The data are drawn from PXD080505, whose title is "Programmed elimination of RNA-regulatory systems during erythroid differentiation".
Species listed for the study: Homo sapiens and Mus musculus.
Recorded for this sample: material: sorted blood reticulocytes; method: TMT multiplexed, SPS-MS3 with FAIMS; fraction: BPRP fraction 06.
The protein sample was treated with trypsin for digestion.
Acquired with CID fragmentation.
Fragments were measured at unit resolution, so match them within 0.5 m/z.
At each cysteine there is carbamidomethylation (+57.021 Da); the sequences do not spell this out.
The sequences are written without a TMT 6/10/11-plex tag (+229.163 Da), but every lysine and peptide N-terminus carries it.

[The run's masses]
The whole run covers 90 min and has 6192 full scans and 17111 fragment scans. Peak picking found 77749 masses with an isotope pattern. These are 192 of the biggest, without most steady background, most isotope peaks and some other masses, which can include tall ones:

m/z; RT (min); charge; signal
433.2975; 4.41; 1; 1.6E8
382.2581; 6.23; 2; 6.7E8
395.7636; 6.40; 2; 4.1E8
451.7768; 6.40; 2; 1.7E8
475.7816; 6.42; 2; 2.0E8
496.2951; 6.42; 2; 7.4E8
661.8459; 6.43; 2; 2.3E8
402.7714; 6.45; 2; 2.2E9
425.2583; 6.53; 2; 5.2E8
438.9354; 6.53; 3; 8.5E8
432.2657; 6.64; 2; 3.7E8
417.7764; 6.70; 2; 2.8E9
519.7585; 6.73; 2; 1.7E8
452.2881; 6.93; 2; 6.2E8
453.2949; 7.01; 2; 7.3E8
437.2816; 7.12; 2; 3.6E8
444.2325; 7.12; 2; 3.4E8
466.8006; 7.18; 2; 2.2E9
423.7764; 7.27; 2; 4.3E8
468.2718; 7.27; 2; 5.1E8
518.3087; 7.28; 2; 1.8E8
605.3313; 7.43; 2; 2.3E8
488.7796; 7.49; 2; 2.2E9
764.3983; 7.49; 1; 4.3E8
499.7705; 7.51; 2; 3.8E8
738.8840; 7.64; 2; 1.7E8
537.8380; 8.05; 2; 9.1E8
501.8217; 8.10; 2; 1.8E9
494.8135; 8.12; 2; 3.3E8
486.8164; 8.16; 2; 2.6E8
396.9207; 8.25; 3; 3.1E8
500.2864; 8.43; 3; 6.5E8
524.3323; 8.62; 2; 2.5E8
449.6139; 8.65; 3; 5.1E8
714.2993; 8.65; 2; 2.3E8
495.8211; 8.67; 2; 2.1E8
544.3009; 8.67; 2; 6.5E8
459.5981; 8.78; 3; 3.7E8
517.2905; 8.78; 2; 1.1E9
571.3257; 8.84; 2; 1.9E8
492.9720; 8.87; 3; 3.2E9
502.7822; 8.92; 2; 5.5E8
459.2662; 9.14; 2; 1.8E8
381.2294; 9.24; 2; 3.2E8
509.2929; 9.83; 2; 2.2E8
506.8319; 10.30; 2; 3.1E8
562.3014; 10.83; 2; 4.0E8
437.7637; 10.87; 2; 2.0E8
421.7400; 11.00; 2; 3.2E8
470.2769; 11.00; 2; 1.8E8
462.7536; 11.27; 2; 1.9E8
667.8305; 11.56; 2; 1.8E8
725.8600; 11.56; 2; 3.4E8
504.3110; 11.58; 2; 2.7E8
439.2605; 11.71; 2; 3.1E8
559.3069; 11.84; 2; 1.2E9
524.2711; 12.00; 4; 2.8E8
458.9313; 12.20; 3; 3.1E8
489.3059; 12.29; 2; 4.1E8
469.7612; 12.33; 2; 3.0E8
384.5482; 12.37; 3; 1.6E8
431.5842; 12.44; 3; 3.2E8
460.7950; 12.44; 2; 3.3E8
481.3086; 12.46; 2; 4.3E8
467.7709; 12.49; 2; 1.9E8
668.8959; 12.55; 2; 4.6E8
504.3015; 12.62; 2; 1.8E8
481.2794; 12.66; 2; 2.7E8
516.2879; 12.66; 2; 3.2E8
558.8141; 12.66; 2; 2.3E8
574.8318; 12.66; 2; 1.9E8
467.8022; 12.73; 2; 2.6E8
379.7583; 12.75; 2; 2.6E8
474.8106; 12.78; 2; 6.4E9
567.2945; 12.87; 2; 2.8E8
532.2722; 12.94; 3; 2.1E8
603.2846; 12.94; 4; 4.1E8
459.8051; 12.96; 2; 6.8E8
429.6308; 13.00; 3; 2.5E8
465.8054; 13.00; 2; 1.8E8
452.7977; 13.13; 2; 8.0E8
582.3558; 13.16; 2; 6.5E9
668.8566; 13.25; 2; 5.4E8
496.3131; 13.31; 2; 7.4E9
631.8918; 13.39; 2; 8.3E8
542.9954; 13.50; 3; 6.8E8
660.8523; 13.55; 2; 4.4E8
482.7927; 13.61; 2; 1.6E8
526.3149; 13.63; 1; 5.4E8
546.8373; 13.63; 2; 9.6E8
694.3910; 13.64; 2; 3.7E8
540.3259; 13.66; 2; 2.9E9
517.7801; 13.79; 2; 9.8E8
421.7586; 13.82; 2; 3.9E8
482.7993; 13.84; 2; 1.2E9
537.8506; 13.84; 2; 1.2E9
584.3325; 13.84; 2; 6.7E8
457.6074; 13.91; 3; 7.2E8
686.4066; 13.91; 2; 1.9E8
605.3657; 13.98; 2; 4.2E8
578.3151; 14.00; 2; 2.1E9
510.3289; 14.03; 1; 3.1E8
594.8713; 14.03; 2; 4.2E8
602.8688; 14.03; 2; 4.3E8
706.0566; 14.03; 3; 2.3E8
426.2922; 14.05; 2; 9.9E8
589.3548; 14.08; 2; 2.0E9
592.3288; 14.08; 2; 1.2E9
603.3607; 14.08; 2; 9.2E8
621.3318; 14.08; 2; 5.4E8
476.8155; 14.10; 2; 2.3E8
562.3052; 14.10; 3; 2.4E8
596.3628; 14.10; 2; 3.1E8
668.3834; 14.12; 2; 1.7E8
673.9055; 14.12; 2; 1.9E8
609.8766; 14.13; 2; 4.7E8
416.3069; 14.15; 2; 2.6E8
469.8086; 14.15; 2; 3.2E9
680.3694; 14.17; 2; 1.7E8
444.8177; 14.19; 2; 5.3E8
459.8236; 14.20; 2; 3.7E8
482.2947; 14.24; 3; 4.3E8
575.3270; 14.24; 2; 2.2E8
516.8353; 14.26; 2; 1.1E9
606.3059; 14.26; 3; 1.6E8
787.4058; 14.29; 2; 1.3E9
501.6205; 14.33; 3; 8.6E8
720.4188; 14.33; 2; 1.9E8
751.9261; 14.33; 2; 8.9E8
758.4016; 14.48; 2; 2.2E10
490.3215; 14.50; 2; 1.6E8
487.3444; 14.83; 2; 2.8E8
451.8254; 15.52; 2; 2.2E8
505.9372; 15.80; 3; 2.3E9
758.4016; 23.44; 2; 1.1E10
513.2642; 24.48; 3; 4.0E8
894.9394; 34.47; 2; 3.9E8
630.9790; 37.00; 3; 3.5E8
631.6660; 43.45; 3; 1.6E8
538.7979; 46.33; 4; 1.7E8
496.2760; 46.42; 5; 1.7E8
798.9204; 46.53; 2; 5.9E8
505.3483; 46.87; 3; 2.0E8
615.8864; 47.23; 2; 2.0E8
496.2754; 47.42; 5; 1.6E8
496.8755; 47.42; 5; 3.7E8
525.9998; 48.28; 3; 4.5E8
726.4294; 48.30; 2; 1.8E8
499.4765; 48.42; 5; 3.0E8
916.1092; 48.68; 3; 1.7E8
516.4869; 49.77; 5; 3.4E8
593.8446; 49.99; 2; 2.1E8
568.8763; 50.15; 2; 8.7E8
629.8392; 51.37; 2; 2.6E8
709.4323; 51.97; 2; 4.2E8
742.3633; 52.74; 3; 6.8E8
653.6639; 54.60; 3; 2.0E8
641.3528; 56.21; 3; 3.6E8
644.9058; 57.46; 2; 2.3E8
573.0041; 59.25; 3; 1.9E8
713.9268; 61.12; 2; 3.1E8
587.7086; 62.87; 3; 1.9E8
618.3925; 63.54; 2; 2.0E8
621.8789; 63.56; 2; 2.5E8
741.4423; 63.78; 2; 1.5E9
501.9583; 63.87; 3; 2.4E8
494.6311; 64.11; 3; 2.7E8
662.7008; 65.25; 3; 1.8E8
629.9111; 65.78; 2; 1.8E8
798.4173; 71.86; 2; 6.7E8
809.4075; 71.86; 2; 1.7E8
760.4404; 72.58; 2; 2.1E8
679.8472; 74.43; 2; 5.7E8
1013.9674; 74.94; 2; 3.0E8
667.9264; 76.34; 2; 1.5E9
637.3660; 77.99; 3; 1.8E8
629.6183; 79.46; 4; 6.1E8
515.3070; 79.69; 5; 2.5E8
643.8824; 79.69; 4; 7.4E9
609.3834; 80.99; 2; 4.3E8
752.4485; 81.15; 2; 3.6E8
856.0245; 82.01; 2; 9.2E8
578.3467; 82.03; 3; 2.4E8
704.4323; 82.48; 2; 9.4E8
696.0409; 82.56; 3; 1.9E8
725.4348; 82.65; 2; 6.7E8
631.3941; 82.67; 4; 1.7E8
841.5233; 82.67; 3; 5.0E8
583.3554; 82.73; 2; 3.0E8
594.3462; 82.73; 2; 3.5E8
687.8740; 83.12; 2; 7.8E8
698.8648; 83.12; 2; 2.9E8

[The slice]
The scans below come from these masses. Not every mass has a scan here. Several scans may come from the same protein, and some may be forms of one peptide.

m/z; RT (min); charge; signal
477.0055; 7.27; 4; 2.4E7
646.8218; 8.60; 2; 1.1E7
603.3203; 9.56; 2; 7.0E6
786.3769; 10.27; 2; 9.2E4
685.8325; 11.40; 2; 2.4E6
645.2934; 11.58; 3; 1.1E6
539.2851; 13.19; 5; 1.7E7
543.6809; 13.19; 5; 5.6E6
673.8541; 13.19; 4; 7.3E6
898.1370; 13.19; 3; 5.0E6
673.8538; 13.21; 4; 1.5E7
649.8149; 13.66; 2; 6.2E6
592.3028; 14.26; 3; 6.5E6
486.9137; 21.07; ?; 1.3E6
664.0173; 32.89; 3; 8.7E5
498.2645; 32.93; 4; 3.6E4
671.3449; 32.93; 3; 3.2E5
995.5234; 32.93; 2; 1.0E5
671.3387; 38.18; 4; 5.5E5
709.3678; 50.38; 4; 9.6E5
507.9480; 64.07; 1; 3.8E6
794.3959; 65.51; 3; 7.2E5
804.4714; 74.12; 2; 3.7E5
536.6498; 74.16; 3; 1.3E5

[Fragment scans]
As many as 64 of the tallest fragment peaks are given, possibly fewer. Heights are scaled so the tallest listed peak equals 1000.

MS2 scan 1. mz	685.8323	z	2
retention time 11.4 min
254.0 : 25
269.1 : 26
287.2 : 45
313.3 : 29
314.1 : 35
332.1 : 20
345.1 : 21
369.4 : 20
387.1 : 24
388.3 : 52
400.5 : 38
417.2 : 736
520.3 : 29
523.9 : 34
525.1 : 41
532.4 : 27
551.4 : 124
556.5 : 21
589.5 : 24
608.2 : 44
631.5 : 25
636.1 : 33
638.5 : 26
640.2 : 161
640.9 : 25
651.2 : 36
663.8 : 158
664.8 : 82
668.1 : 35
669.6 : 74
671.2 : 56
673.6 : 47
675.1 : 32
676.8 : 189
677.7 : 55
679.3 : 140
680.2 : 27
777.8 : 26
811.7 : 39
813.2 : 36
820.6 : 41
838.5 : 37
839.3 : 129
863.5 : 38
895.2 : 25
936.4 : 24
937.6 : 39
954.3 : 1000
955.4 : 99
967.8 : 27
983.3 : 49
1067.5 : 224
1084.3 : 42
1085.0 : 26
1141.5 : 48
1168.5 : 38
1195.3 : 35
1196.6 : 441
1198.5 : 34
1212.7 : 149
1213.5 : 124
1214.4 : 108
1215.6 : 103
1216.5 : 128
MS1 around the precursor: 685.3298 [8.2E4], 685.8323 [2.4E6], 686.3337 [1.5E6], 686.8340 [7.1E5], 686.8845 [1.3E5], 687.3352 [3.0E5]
Fragment assignments:
| m/z | ion |
|---|---|
| 388.3 | b(2) |
| 417.2 | y(3) |
| 551.4 | b(3) |
| 676.8 | precursor-H2O²⁺ |
| 679.3 | b(4) |
| 680.2 | b(4)+i |
| 839.3 | b(5) |
| 936.4 | b(6)-H2O |
| 954.3 | b(6) |
| 955.4 | b(6)+i |
| 983.3 | y(7) |
| 1067.5 | b(7) |
| 1084.3 | y(8) |
| 1168.5 | a(8) |
| 1196.6 | b(8) |
Possible identities:
  GTYQCDLER (99%)
Protein: A-kinase anchor protein 13 (Akap13, E9Q394)

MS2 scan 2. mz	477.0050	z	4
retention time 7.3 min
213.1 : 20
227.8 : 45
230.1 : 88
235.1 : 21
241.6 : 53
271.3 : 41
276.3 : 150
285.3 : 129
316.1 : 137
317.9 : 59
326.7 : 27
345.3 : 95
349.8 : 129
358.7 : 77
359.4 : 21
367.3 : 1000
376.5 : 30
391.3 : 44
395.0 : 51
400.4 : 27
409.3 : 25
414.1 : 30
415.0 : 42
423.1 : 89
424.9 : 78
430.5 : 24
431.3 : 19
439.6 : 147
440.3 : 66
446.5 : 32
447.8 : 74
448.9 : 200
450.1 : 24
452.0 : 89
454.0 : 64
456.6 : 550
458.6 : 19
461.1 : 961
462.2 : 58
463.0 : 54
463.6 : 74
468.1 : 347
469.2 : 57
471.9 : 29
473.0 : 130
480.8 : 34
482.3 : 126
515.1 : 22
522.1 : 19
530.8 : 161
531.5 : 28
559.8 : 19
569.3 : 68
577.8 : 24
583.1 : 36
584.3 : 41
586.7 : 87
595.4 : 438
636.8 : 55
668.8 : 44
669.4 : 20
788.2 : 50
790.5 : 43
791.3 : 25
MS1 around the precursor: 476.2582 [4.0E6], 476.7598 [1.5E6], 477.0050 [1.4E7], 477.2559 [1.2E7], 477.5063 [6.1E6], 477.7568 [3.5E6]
Fragment assignments:
| m/z | ion |
|---|---|
| 285.3 | b(3)²⁺ |
| 345.3 | b(1) |
| 367.3 | y(2)²⁺ |
| 423.1 | b(5)²⁺ |
| 482.3 | b(2) |
| 530.8 | y(5)²⁺ |
| 569.3 | b(3) |
| 586.7 | b(8)²⁺ or y(6)-H2O²⁺ |
| 595.4 | y(6)²⁺ |
Possible identities:
  DHSM[+15.9949]EDPDKK (99%)
Protein: (E3-independent) E2 ubiquitin-conjugating enzyme UBE2O (Ube2o, Q6ZPJ3)

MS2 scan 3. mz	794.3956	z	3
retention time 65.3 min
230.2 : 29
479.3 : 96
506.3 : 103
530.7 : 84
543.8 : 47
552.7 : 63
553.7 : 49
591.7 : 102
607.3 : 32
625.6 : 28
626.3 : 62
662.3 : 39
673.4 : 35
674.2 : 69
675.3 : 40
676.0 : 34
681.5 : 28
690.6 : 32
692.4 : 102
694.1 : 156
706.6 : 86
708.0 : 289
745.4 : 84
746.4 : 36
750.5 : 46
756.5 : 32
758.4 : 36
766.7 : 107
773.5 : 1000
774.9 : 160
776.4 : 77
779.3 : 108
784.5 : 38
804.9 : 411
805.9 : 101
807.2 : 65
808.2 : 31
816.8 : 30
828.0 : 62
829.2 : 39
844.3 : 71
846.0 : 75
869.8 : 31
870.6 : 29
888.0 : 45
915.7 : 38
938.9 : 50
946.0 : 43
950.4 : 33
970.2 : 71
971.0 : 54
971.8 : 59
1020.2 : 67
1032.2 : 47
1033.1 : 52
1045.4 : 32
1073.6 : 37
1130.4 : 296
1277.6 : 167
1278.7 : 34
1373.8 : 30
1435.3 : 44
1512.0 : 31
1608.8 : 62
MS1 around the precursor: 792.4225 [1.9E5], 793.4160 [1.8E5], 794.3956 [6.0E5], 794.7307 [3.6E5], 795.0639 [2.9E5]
Fragment assignments:
| m/z | ion |
|---|---|
| 479.3 | y(4) |
| 506.3 | b(2) |
| 607.3 | y(5) |
| 674.2 | b(4) |
| 694.1 | y(6) |
| 706.6 | b(10)²⁺ |
| 708.0 | y(11)²⁺ |
| 745.4 | a(5) |
| 773.5 | b(5) |
| 779.3 | b(11)-H2O²⁺ or b(11)-NH3²⁺ |
| 804.9 | y(13)²⁺ |
| 807.2 | y(7) |
| 808.2 | y(7)+i |
| 888.0 | b(13)²⁺ |
| 970.2 | y(8) |
| 971.0 | y(8)+i |
| 1020.2 | y(17)²⁺ |
| 1032.2 | b(15)²⁺ |
| 1130.4 | y(9) |
| 1277.6 | y(10) |
| 1278.7 | y(10)+i |
| 1608.8 | y(13) |
Possible identities:
  IYPAVPPHFCYLSQCSGR (99%)
Protein: (E3-independent) E2 ubiquitin-conjugating enzyme UBE2O (Ube2o, Q6ZPJ3)

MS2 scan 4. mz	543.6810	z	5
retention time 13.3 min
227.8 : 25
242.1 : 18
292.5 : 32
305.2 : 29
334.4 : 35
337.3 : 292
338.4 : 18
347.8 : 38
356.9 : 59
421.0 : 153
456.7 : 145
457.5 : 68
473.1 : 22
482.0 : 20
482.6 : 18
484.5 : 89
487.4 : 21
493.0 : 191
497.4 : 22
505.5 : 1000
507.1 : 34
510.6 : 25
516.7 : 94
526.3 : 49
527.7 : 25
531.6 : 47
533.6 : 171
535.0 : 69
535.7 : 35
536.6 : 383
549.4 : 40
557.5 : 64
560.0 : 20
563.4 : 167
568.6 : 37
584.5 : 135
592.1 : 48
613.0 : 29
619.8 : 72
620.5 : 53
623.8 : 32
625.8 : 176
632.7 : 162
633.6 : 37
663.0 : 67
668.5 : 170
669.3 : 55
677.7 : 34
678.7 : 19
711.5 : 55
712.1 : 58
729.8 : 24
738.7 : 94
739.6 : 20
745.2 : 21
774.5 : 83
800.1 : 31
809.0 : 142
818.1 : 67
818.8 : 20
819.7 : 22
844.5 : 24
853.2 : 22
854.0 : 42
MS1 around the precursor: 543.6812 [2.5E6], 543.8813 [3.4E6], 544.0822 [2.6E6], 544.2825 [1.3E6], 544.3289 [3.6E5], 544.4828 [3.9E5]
Fragment assignments: none made
Possible identities: no peptide assigned

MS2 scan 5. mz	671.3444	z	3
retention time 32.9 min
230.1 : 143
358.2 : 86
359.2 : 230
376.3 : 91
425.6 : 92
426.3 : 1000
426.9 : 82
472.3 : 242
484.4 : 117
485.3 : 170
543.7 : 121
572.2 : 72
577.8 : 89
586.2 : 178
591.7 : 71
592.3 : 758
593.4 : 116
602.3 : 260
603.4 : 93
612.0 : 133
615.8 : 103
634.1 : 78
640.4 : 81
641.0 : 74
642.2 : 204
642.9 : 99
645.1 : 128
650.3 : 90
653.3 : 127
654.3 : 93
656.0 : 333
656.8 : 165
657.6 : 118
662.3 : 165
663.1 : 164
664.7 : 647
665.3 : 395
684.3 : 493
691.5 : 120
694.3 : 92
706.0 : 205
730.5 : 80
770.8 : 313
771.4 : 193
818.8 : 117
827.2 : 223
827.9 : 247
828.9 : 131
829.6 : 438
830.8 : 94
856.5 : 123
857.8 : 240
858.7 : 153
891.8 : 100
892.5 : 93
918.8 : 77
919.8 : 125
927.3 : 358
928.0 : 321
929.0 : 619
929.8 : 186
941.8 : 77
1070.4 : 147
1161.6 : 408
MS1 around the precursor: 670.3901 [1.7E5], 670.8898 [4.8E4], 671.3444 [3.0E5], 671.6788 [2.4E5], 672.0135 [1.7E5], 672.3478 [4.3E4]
Fragment assignments:
| m/z | ion |
|---|---|
| 358.2 | y(1)-H2O |
| 359.2 | b(1) |
| 376.3 | y(1) |
| 472.3 | b(2) |
| 577.8 | y(9)²⁺ |
| 592.3 | b(9)²⁺ |
| 602.3 | y(3) |
| 603.4 | y(3)+i |
| 656.0 | y(11)-H2O²⁺ |
| 664.7 | y(11)²⁺ |
| 684.3 | b(4) |
| 706.0 | b(12)²⁺ |
| 730.5 | y(5) |
| 770.8 | y(13)²⁺ |
| 771.4 | b(5) |
| 818.8 | b(14)²⁺ |
| 829.6 | y(6) |
| 830.8 | y(6)+i |
Possible identities:
  ELPDSSSTDVGAPEK and a sodium ion in place of a proton (+21.982 Da), position not fixed by the fragments (90%)
Protein: A-kinase anchor protein 13 (Akap13, E9Q394)

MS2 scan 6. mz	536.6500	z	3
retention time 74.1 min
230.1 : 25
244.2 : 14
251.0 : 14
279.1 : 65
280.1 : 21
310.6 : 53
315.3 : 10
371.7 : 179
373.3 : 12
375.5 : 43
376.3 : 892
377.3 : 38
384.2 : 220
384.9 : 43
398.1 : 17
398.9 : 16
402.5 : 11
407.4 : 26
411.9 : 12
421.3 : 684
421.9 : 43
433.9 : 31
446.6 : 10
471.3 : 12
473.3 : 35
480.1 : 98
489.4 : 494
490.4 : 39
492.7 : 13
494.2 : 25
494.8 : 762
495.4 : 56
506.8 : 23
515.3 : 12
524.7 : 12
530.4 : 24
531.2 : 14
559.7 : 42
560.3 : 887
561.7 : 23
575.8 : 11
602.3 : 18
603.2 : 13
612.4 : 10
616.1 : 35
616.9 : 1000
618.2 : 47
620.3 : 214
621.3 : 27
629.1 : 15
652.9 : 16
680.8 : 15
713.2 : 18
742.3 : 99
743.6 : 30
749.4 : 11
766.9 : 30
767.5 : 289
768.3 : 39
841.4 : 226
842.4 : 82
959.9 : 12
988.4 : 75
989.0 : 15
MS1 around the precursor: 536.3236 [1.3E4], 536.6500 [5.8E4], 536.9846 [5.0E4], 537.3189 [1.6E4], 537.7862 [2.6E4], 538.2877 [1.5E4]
Fragment assignments:
| m/z | ion |
|---|---|
| 371.7 | b(6)²⁺ |
| 376.3 | y(1) |
| 377.3 | y(1)+i |
| 384.2 | y(4)²⁺ |
| 421.3 | b(7)²⁺ |
| 433.9 | y(5)²⁺ |
| 489.4 | y(2) |
| 494.8 | b(8)²⁺ |
| 560.3 | b(9)²⁺ |
| 616.9 | b(10)²⁺ |
| 620.3 | y(3) |
| 621.3 | y(3)+i |
| 742.3 | b(6) |
| 767.5 | y(4) |
| 841.4 | b(7) |
| 842.4 | b(7)+i |
Possible identities:
  GGNGNLVFMLK (99%)
Protein: A-kinase anchor protein 13 (Akap13, E9Q394)

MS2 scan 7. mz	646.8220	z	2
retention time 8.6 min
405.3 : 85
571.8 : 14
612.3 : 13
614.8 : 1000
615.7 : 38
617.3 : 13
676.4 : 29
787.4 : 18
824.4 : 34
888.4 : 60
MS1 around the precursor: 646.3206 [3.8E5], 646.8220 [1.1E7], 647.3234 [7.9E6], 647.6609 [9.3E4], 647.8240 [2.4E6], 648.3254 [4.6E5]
Fragment assignments:
| m/z | ion |
|---|---|
| 405.3 | y(3) |
| 617.3 | y(5) |
| 676.4 | b(4) |
| 787.4 | y(7) |
| 888.4 | b(6) |
Possible identities:
  M[+15.9949]EAVPDTER (90%)
Protein: (E3-independent) E2 ubiquitin-conjugating enzyme UBE2O (Ube2o, Q6ZPJ3)

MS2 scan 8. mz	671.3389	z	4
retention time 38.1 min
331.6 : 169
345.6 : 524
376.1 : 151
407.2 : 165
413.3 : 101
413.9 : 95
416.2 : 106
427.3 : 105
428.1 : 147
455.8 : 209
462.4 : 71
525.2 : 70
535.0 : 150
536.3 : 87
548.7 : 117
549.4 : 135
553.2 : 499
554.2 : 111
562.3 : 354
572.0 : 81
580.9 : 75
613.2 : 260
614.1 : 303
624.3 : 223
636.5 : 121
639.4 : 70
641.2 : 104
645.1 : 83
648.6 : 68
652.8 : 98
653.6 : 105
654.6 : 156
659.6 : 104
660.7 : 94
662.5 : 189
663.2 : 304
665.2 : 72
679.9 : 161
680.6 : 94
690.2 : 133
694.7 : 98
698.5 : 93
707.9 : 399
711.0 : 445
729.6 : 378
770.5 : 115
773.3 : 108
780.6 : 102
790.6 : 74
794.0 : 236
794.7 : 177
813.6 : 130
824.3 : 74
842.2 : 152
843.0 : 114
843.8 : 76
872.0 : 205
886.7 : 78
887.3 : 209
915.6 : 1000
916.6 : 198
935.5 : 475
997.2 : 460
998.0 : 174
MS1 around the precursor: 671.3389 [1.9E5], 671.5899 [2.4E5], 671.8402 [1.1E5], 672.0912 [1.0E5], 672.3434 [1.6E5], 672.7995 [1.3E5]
Fragment assignments: none made
Possible identities: not identified

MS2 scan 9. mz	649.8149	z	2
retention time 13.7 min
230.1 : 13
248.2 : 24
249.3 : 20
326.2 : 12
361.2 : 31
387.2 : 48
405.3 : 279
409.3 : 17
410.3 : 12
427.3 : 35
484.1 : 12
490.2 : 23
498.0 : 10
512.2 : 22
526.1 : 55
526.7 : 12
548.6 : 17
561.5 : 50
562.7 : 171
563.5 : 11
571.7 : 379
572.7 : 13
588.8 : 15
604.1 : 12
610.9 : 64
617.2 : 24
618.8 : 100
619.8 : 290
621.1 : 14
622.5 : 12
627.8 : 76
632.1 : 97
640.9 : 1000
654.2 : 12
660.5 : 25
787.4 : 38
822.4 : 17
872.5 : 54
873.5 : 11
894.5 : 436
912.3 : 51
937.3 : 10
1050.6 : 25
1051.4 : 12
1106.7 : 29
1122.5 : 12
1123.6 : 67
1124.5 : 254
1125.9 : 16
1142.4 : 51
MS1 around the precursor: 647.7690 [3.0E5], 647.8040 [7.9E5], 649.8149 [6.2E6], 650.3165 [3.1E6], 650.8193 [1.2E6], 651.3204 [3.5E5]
Fragment assignments: none made
Possible identities: no peptide assigned

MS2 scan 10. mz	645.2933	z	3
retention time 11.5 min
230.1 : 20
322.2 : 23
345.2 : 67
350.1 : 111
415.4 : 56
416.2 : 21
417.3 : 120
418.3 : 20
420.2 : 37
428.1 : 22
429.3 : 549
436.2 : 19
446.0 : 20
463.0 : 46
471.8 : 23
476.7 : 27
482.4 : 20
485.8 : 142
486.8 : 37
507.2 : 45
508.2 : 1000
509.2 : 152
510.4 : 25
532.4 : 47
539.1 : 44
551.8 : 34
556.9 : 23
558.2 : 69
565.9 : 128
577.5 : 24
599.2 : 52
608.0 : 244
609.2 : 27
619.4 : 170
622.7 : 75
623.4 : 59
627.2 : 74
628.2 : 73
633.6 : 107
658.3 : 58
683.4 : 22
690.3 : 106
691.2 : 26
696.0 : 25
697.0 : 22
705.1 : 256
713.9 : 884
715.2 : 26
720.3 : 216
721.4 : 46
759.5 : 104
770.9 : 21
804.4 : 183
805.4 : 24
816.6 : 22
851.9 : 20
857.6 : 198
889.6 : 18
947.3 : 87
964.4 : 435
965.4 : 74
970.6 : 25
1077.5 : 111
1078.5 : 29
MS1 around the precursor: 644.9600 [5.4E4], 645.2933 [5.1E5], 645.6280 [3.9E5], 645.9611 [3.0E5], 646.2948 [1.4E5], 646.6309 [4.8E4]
Fragment assignments:
| m/z | ion |
|---|---|
| 417.3 | y(4) |
| 418.3 | y(4)+i |
| 429.3 | b(5)²⁺ |
| 485.8 | b(6)²⁺ |
| 508.2 | b(2) |
| 509.2 | b(2)+i |
| 532.4 | y(5) |
| 565.9 | b(7)²⁺ |
| 608.0 | y(11)²⁺ |
| 619.4 | y(6) |
| 658.3 | b(9)²⁺ |
| 690.3 | y(7) |
| 691.2 | y(7)+i |
| 713.9 | y(13)²⁺ |
| 720.3 | b(4) |
| 721.4 | b(4)+i |
| 759.5 | b(11)²⁺ |
| 804.4 | y(8) |
| 805.4 | y(8)+i |
| 816.6 | b(12)²⁺ |
| 947.3 | y(9)-NH3 |
| 964.4 | y(9) |
| 965.4 | y(9)+i |
| 970.6 | b(6) |
| 1077.5 | y(10) |
| 1078.5 | y(10)+i |
Possible identities:
  YDPDHICNASDNAGR (99%)
Protein: Protein adenylyltransferase SelO, mitochondrial (Selenoo, Q9DBC0)

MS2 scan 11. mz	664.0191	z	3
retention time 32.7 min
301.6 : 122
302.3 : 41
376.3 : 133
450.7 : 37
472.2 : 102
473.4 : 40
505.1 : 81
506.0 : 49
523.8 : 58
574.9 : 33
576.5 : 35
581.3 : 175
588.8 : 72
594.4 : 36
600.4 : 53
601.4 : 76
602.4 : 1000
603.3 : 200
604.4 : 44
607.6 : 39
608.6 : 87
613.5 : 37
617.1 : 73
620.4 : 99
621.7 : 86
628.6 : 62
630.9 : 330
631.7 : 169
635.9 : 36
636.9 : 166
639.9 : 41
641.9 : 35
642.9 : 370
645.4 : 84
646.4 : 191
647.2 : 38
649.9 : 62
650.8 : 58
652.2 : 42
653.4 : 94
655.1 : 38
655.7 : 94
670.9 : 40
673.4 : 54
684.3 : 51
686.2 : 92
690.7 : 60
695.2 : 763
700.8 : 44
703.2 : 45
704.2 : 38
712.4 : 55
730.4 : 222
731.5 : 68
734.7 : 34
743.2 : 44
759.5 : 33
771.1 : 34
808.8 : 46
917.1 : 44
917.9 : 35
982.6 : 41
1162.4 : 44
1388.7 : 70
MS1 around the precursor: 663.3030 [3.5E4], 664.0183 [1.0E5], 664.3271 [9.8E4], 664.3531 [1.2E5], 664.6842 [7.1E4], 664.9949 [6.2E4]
Against scan 5, this peptide measures about 21.98 Da lighter. Recurring here: scan 5's b(2), b(4), y(1), y(3) and y(5). Shifted by that mass, divided by the ion's charge: that scan's b(9)²⁺ to 581.3, b(12)²⁺ to 695.2.
Fragment assignments:
| m/z | ion |
|---|---|
| 301.6 | y(3)²⁺ |
| 376.3 | y(1) |
| 472.2 | b(2) |
| 505.1 | y(2) |
| 581.3 | b(9)²⁺ |
| 602.4 | y(3) |
| 603.3 | y(3)+i |
| 621.7 | b(10)-H2O²⁺ |
| 630.9 | b(10)²⁺ |
| 673.4 | y(4) |
| 684.3 | b(4) |
| 695.2 | b(12)²⁺ |
| 712.4 | y(5)-H2O |
| 730.4 | y(5) |
| 731.5 | y(5)+i |
| 1388.7 | b(12) |
Possible identities:
  ELPDSSSTDVGAPEK (99%)
Protein: A-kinase anchor protein 13 (Akap13, E9Q394)

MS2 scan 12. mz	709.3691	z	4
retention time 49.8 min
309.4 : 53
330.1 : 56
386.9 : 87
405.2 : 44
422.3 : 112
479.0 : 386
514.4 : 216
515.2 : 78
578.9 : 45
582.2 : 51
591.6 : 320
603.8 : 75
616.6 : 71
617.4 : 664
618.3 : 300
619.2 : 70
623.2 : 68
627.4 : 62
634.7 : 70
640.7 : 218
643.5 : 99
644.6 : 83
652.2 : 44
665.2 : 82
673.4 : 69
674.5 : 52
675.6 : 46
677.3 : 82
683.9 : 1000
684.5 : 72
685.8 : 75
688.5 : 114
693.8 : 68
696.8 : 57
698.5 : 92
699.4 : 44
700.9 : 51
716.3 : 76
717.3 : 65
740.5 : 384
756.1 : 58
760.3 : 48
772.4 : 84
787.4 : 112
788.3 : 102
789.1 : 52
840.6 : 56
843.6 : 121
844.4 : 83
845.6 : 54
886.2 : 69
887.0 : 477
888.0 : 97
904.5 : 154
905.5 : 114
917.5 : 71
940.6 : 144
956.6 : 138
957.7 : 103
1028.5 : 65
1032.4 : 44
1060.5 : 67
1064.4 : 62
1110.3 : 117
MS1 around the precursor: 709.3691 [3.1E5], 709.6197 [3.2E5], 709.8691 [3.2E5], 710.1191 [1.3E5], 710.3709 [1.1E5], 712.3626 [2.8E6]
Against scan 7, this peptide measures about 1541.82 Da heavier. The peaks in common include that scan's y(3), y(5) and y(7).
Fragment assignments:
| m/z | ion |
|---|---|
| 386.9 | b(5)²⁺ |
| 405.2 | y(3) |
| 422.3 | b(6)²⁺ |
| 479.0 | b(7)²⁺ |
| 514.4 | b(8)²⁺ |
| 617.4 | y(5) |
| 618.3 | y(5)+i |
| 643.5 | b(10)²⁺ |
| 673.4 | b(4) |
| 688.5 | y(16)³⁺ |
| 716.3 | y(6) |
| 772.4 | b(5) |
| 787.4 | y(7) |
| 843.6 | b(6) |
| 844.4 | b(6)+i |
| 887.0 | b(12)²⁺ |
| 904.5 | y(13)²⁺ |
| 956.6 | b(7) |
| 957.7 | b(7)+i |
Possible identities:
  TLDNVAIAEEEKM[+15.9949]EAVPDTER (99%)
Protein: (E3-independent) E2 ubiquitin-conjugating enzyme UBE2O (Ube2o, Q6ZPJ3)

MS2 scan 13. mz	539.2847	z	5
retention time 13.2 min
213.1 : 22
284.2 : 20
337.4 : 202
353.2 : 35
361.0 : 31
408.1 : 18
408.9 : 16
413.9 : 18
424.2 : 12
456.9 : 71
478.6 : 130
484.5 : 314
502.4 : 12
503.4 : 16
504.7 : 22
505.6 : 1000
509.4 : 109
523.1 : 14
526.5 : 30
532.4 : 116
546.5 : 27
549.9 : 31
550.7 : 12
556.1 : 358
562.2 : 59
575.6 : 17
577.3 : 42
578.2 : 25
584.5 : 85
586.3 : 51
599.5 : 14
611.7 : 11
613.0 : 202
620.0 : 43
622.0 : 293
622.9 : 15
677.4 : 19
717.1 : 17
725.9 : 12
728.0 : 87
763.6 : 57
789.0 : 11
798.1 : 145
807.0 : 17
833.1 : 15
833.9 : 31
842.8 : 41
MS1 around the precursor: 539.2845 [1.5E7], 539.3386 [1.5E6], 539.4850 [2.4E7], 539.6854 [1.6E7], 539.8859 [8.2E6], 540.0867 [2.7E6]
Fragment assignments:
| m/z | ion |
|---|---|
| 456.9 | y(6)²⁺ |
| 478.6 | y(12)-H2O³⁺ or y(12)-NH3³⁺ |
| 484.5 | y(12)³⁺ |
| 505.6 | y(7)²⁺ |
| 584.5 | y(9)²⁺ |
| 586.3 | b(8)²⁺ |
| 620.0 | y(10)²⁺ |
| 622.0 | b(9)²⁺ |
| 728.0 | b(11)²⁺ |
| 763.6 | b(12)²⁺ |
| 798.1 | b(13)-H2O²⁺ |
Possible identities:
  DHTEQTETAPDASAPPSVRPK (90%)
Protein: (E3-independent) E2 ubiquitin-conjugating enzyme UBE2O (Ube2o, Q6ZPJ3)

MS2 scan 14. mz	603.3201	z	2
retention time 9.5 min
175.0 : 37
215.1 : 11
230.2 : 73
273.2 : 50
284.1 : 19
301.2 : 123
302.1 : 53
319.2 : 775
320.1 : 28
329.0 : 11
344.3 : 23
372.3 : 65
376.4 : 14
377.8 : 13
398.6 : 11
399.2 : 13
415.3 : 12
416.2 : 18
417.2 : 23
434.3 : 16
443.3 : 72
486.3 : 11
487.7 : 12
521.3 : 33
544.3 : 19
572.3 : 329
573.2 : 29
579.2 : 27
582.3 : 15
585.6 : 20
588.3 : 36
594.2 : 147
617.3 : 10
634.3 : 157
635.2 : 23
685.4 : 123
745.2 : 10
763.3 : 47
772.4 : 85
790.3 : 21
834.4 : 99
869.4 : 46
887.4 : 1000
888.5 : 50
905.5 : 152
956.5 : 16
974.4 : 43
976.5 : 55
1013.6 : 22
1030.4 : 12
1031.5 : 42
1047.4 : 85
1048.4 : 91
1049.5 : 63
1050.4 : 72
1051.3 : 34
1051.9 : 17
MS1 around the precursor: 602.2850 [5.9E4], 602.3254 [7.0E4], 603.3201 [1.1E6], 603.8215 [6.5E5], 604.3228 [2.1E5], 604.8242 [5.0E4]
Fragment assignments:
| m/z | ion |
|---|---|
| 175.0 | y(1) |
| 273.2 | a(1) |
| 301.2 | b(1) |
| 319.2 | y(3) |
| 344.3 | a(2) |
| 372.3 | b(2) |
| 415.3 | a(3) |
| 417.2 | y(4)-NH3 |
| 443.3 | b(3) |
| 521.3 | y(5) |
| 572.3 | b(4) |
| 573.2 | b(4)+i |
| 594.2 | precursor-H2O²⁺ |
| 634.3 | y(6) |
| 635.2 | y(6)+i |
| 685.4 | b(5) |
| 763.3 | y(7) |
| 772.4 | b(6) |
| 834.4 | y(8) |
| 869.4 | b(7)-H2O |
| 887.4 | b(7) |
| 888.5 | b(7)+i |
| 905.5 | y(9) |
| 956.5 | b(8)-H2O |
| 974.4 | b(8) |
| 1013.6 | b(9)-H2O |
| 1031.5 | b(9) |
Possible identities:
  AAAELSDSGR (99%)
Protein: (E3-independent) E2 ubiquitin-conjugating enzyme UBE2O (Ube2o, Q6ZPJ3)

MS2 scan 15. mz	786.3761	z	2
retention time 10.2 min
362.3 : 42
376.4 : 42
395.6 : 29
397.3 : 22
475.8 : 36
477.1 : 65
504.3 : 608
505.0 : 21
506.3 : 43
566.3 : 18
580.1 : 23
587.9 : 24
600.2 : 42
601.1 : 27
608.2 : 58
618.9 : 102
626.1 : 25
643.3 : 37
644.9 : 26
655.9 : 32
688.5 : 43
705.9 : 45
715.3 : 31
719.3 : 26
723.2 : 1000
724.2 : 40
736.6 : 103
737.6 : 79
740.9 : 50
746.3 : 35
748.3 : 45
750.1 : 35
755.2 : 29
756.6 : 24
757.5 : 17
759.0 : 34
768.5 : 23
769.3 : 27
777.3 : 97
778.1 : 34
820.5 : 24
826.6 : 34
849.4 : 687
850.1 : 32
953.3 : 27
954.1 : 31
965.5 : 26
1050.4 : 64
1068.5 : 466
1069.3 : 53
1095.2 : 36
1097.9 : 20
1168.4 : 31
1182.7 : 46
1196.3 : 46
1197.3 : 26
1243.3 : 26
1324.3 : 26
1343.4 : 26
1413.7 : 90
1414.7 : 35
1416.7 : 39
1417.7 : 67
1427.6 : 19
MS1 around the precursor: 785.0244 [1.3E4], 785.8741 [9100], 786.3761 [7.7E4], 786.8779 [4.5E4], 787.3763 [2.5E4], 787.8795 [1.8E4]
Fragment assignments:
| m/z | ion |
|---|---|
| 362.3 | a(1) |
| 477.1 | b(2) |
| 504.3 | y(3) |
| 580.1 | a(3) |
| 608.2 | b(3) |
| 618.9 | y(4) |
| 723.2 | b(4) |
| 724.2 | b(4)+i |
| 748.3 | y(5) |
| 777.3 | precursor-H2O²⁺ |
| 849.4 | y(6) |
| 953.3 | b(6) |
| 1050.4 | b(7)-H2O |
| 1068.5 | b(7) |
| 1196.3 | b(9) |
| 1197.3 | b(9)+i |
Possible identities:
  CSMN[+0.9840]TEDGAK (99%)
Protein: (E3-independent) E2 ubiquitin-conjugating enzyme UBE2O (Ube2o, Q6ZPJ3)

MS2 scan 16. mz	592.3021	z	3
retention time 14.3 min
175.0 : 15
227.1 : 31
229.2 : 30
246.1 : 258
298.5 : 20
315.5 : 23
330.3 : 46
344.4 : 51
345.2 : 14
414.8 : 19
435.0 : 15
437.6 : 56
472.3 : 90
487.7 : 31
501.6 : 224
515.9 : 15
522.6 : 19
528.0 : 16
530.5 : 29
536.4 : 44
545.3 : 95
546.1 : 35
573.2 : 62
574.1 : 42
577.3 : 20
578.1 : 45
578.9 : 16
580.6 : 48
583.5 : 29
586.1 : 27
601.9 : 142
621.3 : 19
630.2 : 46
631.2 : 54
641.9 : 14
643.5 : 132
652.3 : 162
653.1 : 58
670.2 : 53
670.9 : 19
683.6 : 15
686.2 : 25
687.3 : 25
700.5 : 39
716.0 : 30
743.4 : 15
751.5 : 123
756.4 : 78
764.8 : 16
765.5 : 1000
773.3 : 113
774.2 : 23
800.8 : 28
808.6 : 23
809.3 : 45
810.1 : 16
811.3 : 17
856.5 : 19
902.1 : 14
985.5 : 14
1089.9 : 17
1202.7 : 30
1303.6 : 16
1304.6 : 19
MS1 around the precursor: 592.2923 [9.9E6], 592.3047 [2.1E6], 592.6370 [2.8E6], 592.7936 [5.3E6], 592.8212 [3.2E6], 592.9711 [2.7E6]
Fragment assignments:
| m/z | ion |
|---|---|
| 229.2 | y(2)-NH3 |
| 246.1 | y(2) |
| 472.3 | y(4) |
| 501.6 | b(6)²⁺ |
| 573.2 | y(5) |
| 601.9 | b(8)²⁺ |
| 643.5 | b(9)-H2O²⁺ |
| 652.3 | b(9)²⁺ |
| 686.2 | y(6) |
| 716.0 | y(12)²⁺ |
| 765.5 | b(11)²⁺ |
| 773.3 | y(7) |
| 774.2 | y(7)+i |
| 800.8 | b(12)²⁺ |
| 1202.7 | b(8) |
| 1303.6 | b(9) |
Possible identities:
  DRGEWESLTPEAR (99%)
Protein: Ubiquitin conjugation factor E4 A (Ube4a, E9Q735)

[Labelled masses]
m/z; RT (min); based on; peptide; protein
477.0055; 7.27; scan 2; DHSM[+15.9949]EDPDKK; Ube2o
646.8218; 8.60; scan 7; M[+15.9949]EAVPDTER; Ube2o
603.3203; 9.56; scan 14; AAAELSDSGR; Ube2o
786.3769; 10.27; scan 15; CSMN[+0.9840]TEDGAK; Ube2o
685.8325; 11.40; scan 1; GTYQCDLER; Akap13
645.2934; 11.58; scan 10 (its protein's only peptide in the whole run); YDPDHICNASDNAGR; Selenoo (rests on one peptide)
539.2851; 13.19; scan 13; DHTEQTETAPDASAPPSVRPK; Ube2o
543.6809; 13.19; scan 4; unlabelled; -
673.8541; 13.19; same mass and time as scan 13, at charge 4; DHTEQTETAPDASAPPSVRPK; Ube2o
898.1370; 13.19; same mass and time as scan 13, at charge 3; DHTEQTETAPDASAPPSVRPK; Ube2o
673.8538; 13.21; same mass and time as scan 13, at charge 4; DHTEQTETAPDASAPPSVRPK; Ube2o
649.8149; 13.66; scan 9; unlabelled; -
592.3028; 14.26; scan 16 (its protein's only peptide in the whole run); DRGEWESLTPEAR; Ube4a (rests on one peptide)
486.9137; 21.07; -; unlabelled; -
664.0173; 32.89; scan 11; ELPDSSSTDVGAPEK; Akap13
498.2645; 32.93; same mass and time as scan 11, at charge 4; ELPDSSSTDVGAPEK; Akap13
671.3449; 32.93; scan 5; ELPDSSSTDVGAPEK + a sodium ion in place of a proton (+21.982 Da) (site open); Akap13
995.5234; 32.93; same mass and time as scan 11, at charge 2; ELPDSSSTDVGAPEK; Akap13
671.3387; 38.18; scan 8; unlabelled; -
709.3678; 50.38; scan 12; TLDNVAIAEEEKM[+15.9949]EAVPDTER; Ube2o
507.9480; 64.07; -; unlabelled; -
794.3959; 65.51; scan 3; IYPAVPPHFCYLSQCSGR; Ube2o
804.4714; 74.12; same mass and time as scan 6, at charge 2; GGNGNLVFMLK; Akap13
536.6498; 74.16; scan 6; GGNGNLVFMLK; Akap13

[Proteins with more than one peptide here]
- Scans 1, 5, 6 and 11: 3 peptides of A-kinase anchor protein 13 (Akap13, E9Q394). These scans cover residues 463-477, 2469-2479 and 2609-2617 of its 2776 residues.
- Scans 2, 3, 7, 12, 13, 14 and 15: 7 peptides of (E3-independent) E2 ubiquitin-conjugating enzyme UBE2O (Ube2o, Q6ZPJ3). These scans cover residues 225-234, 404-413, 864-884, 1008-1025, 1170-1179 and 1211-1231 of its 1288 residues.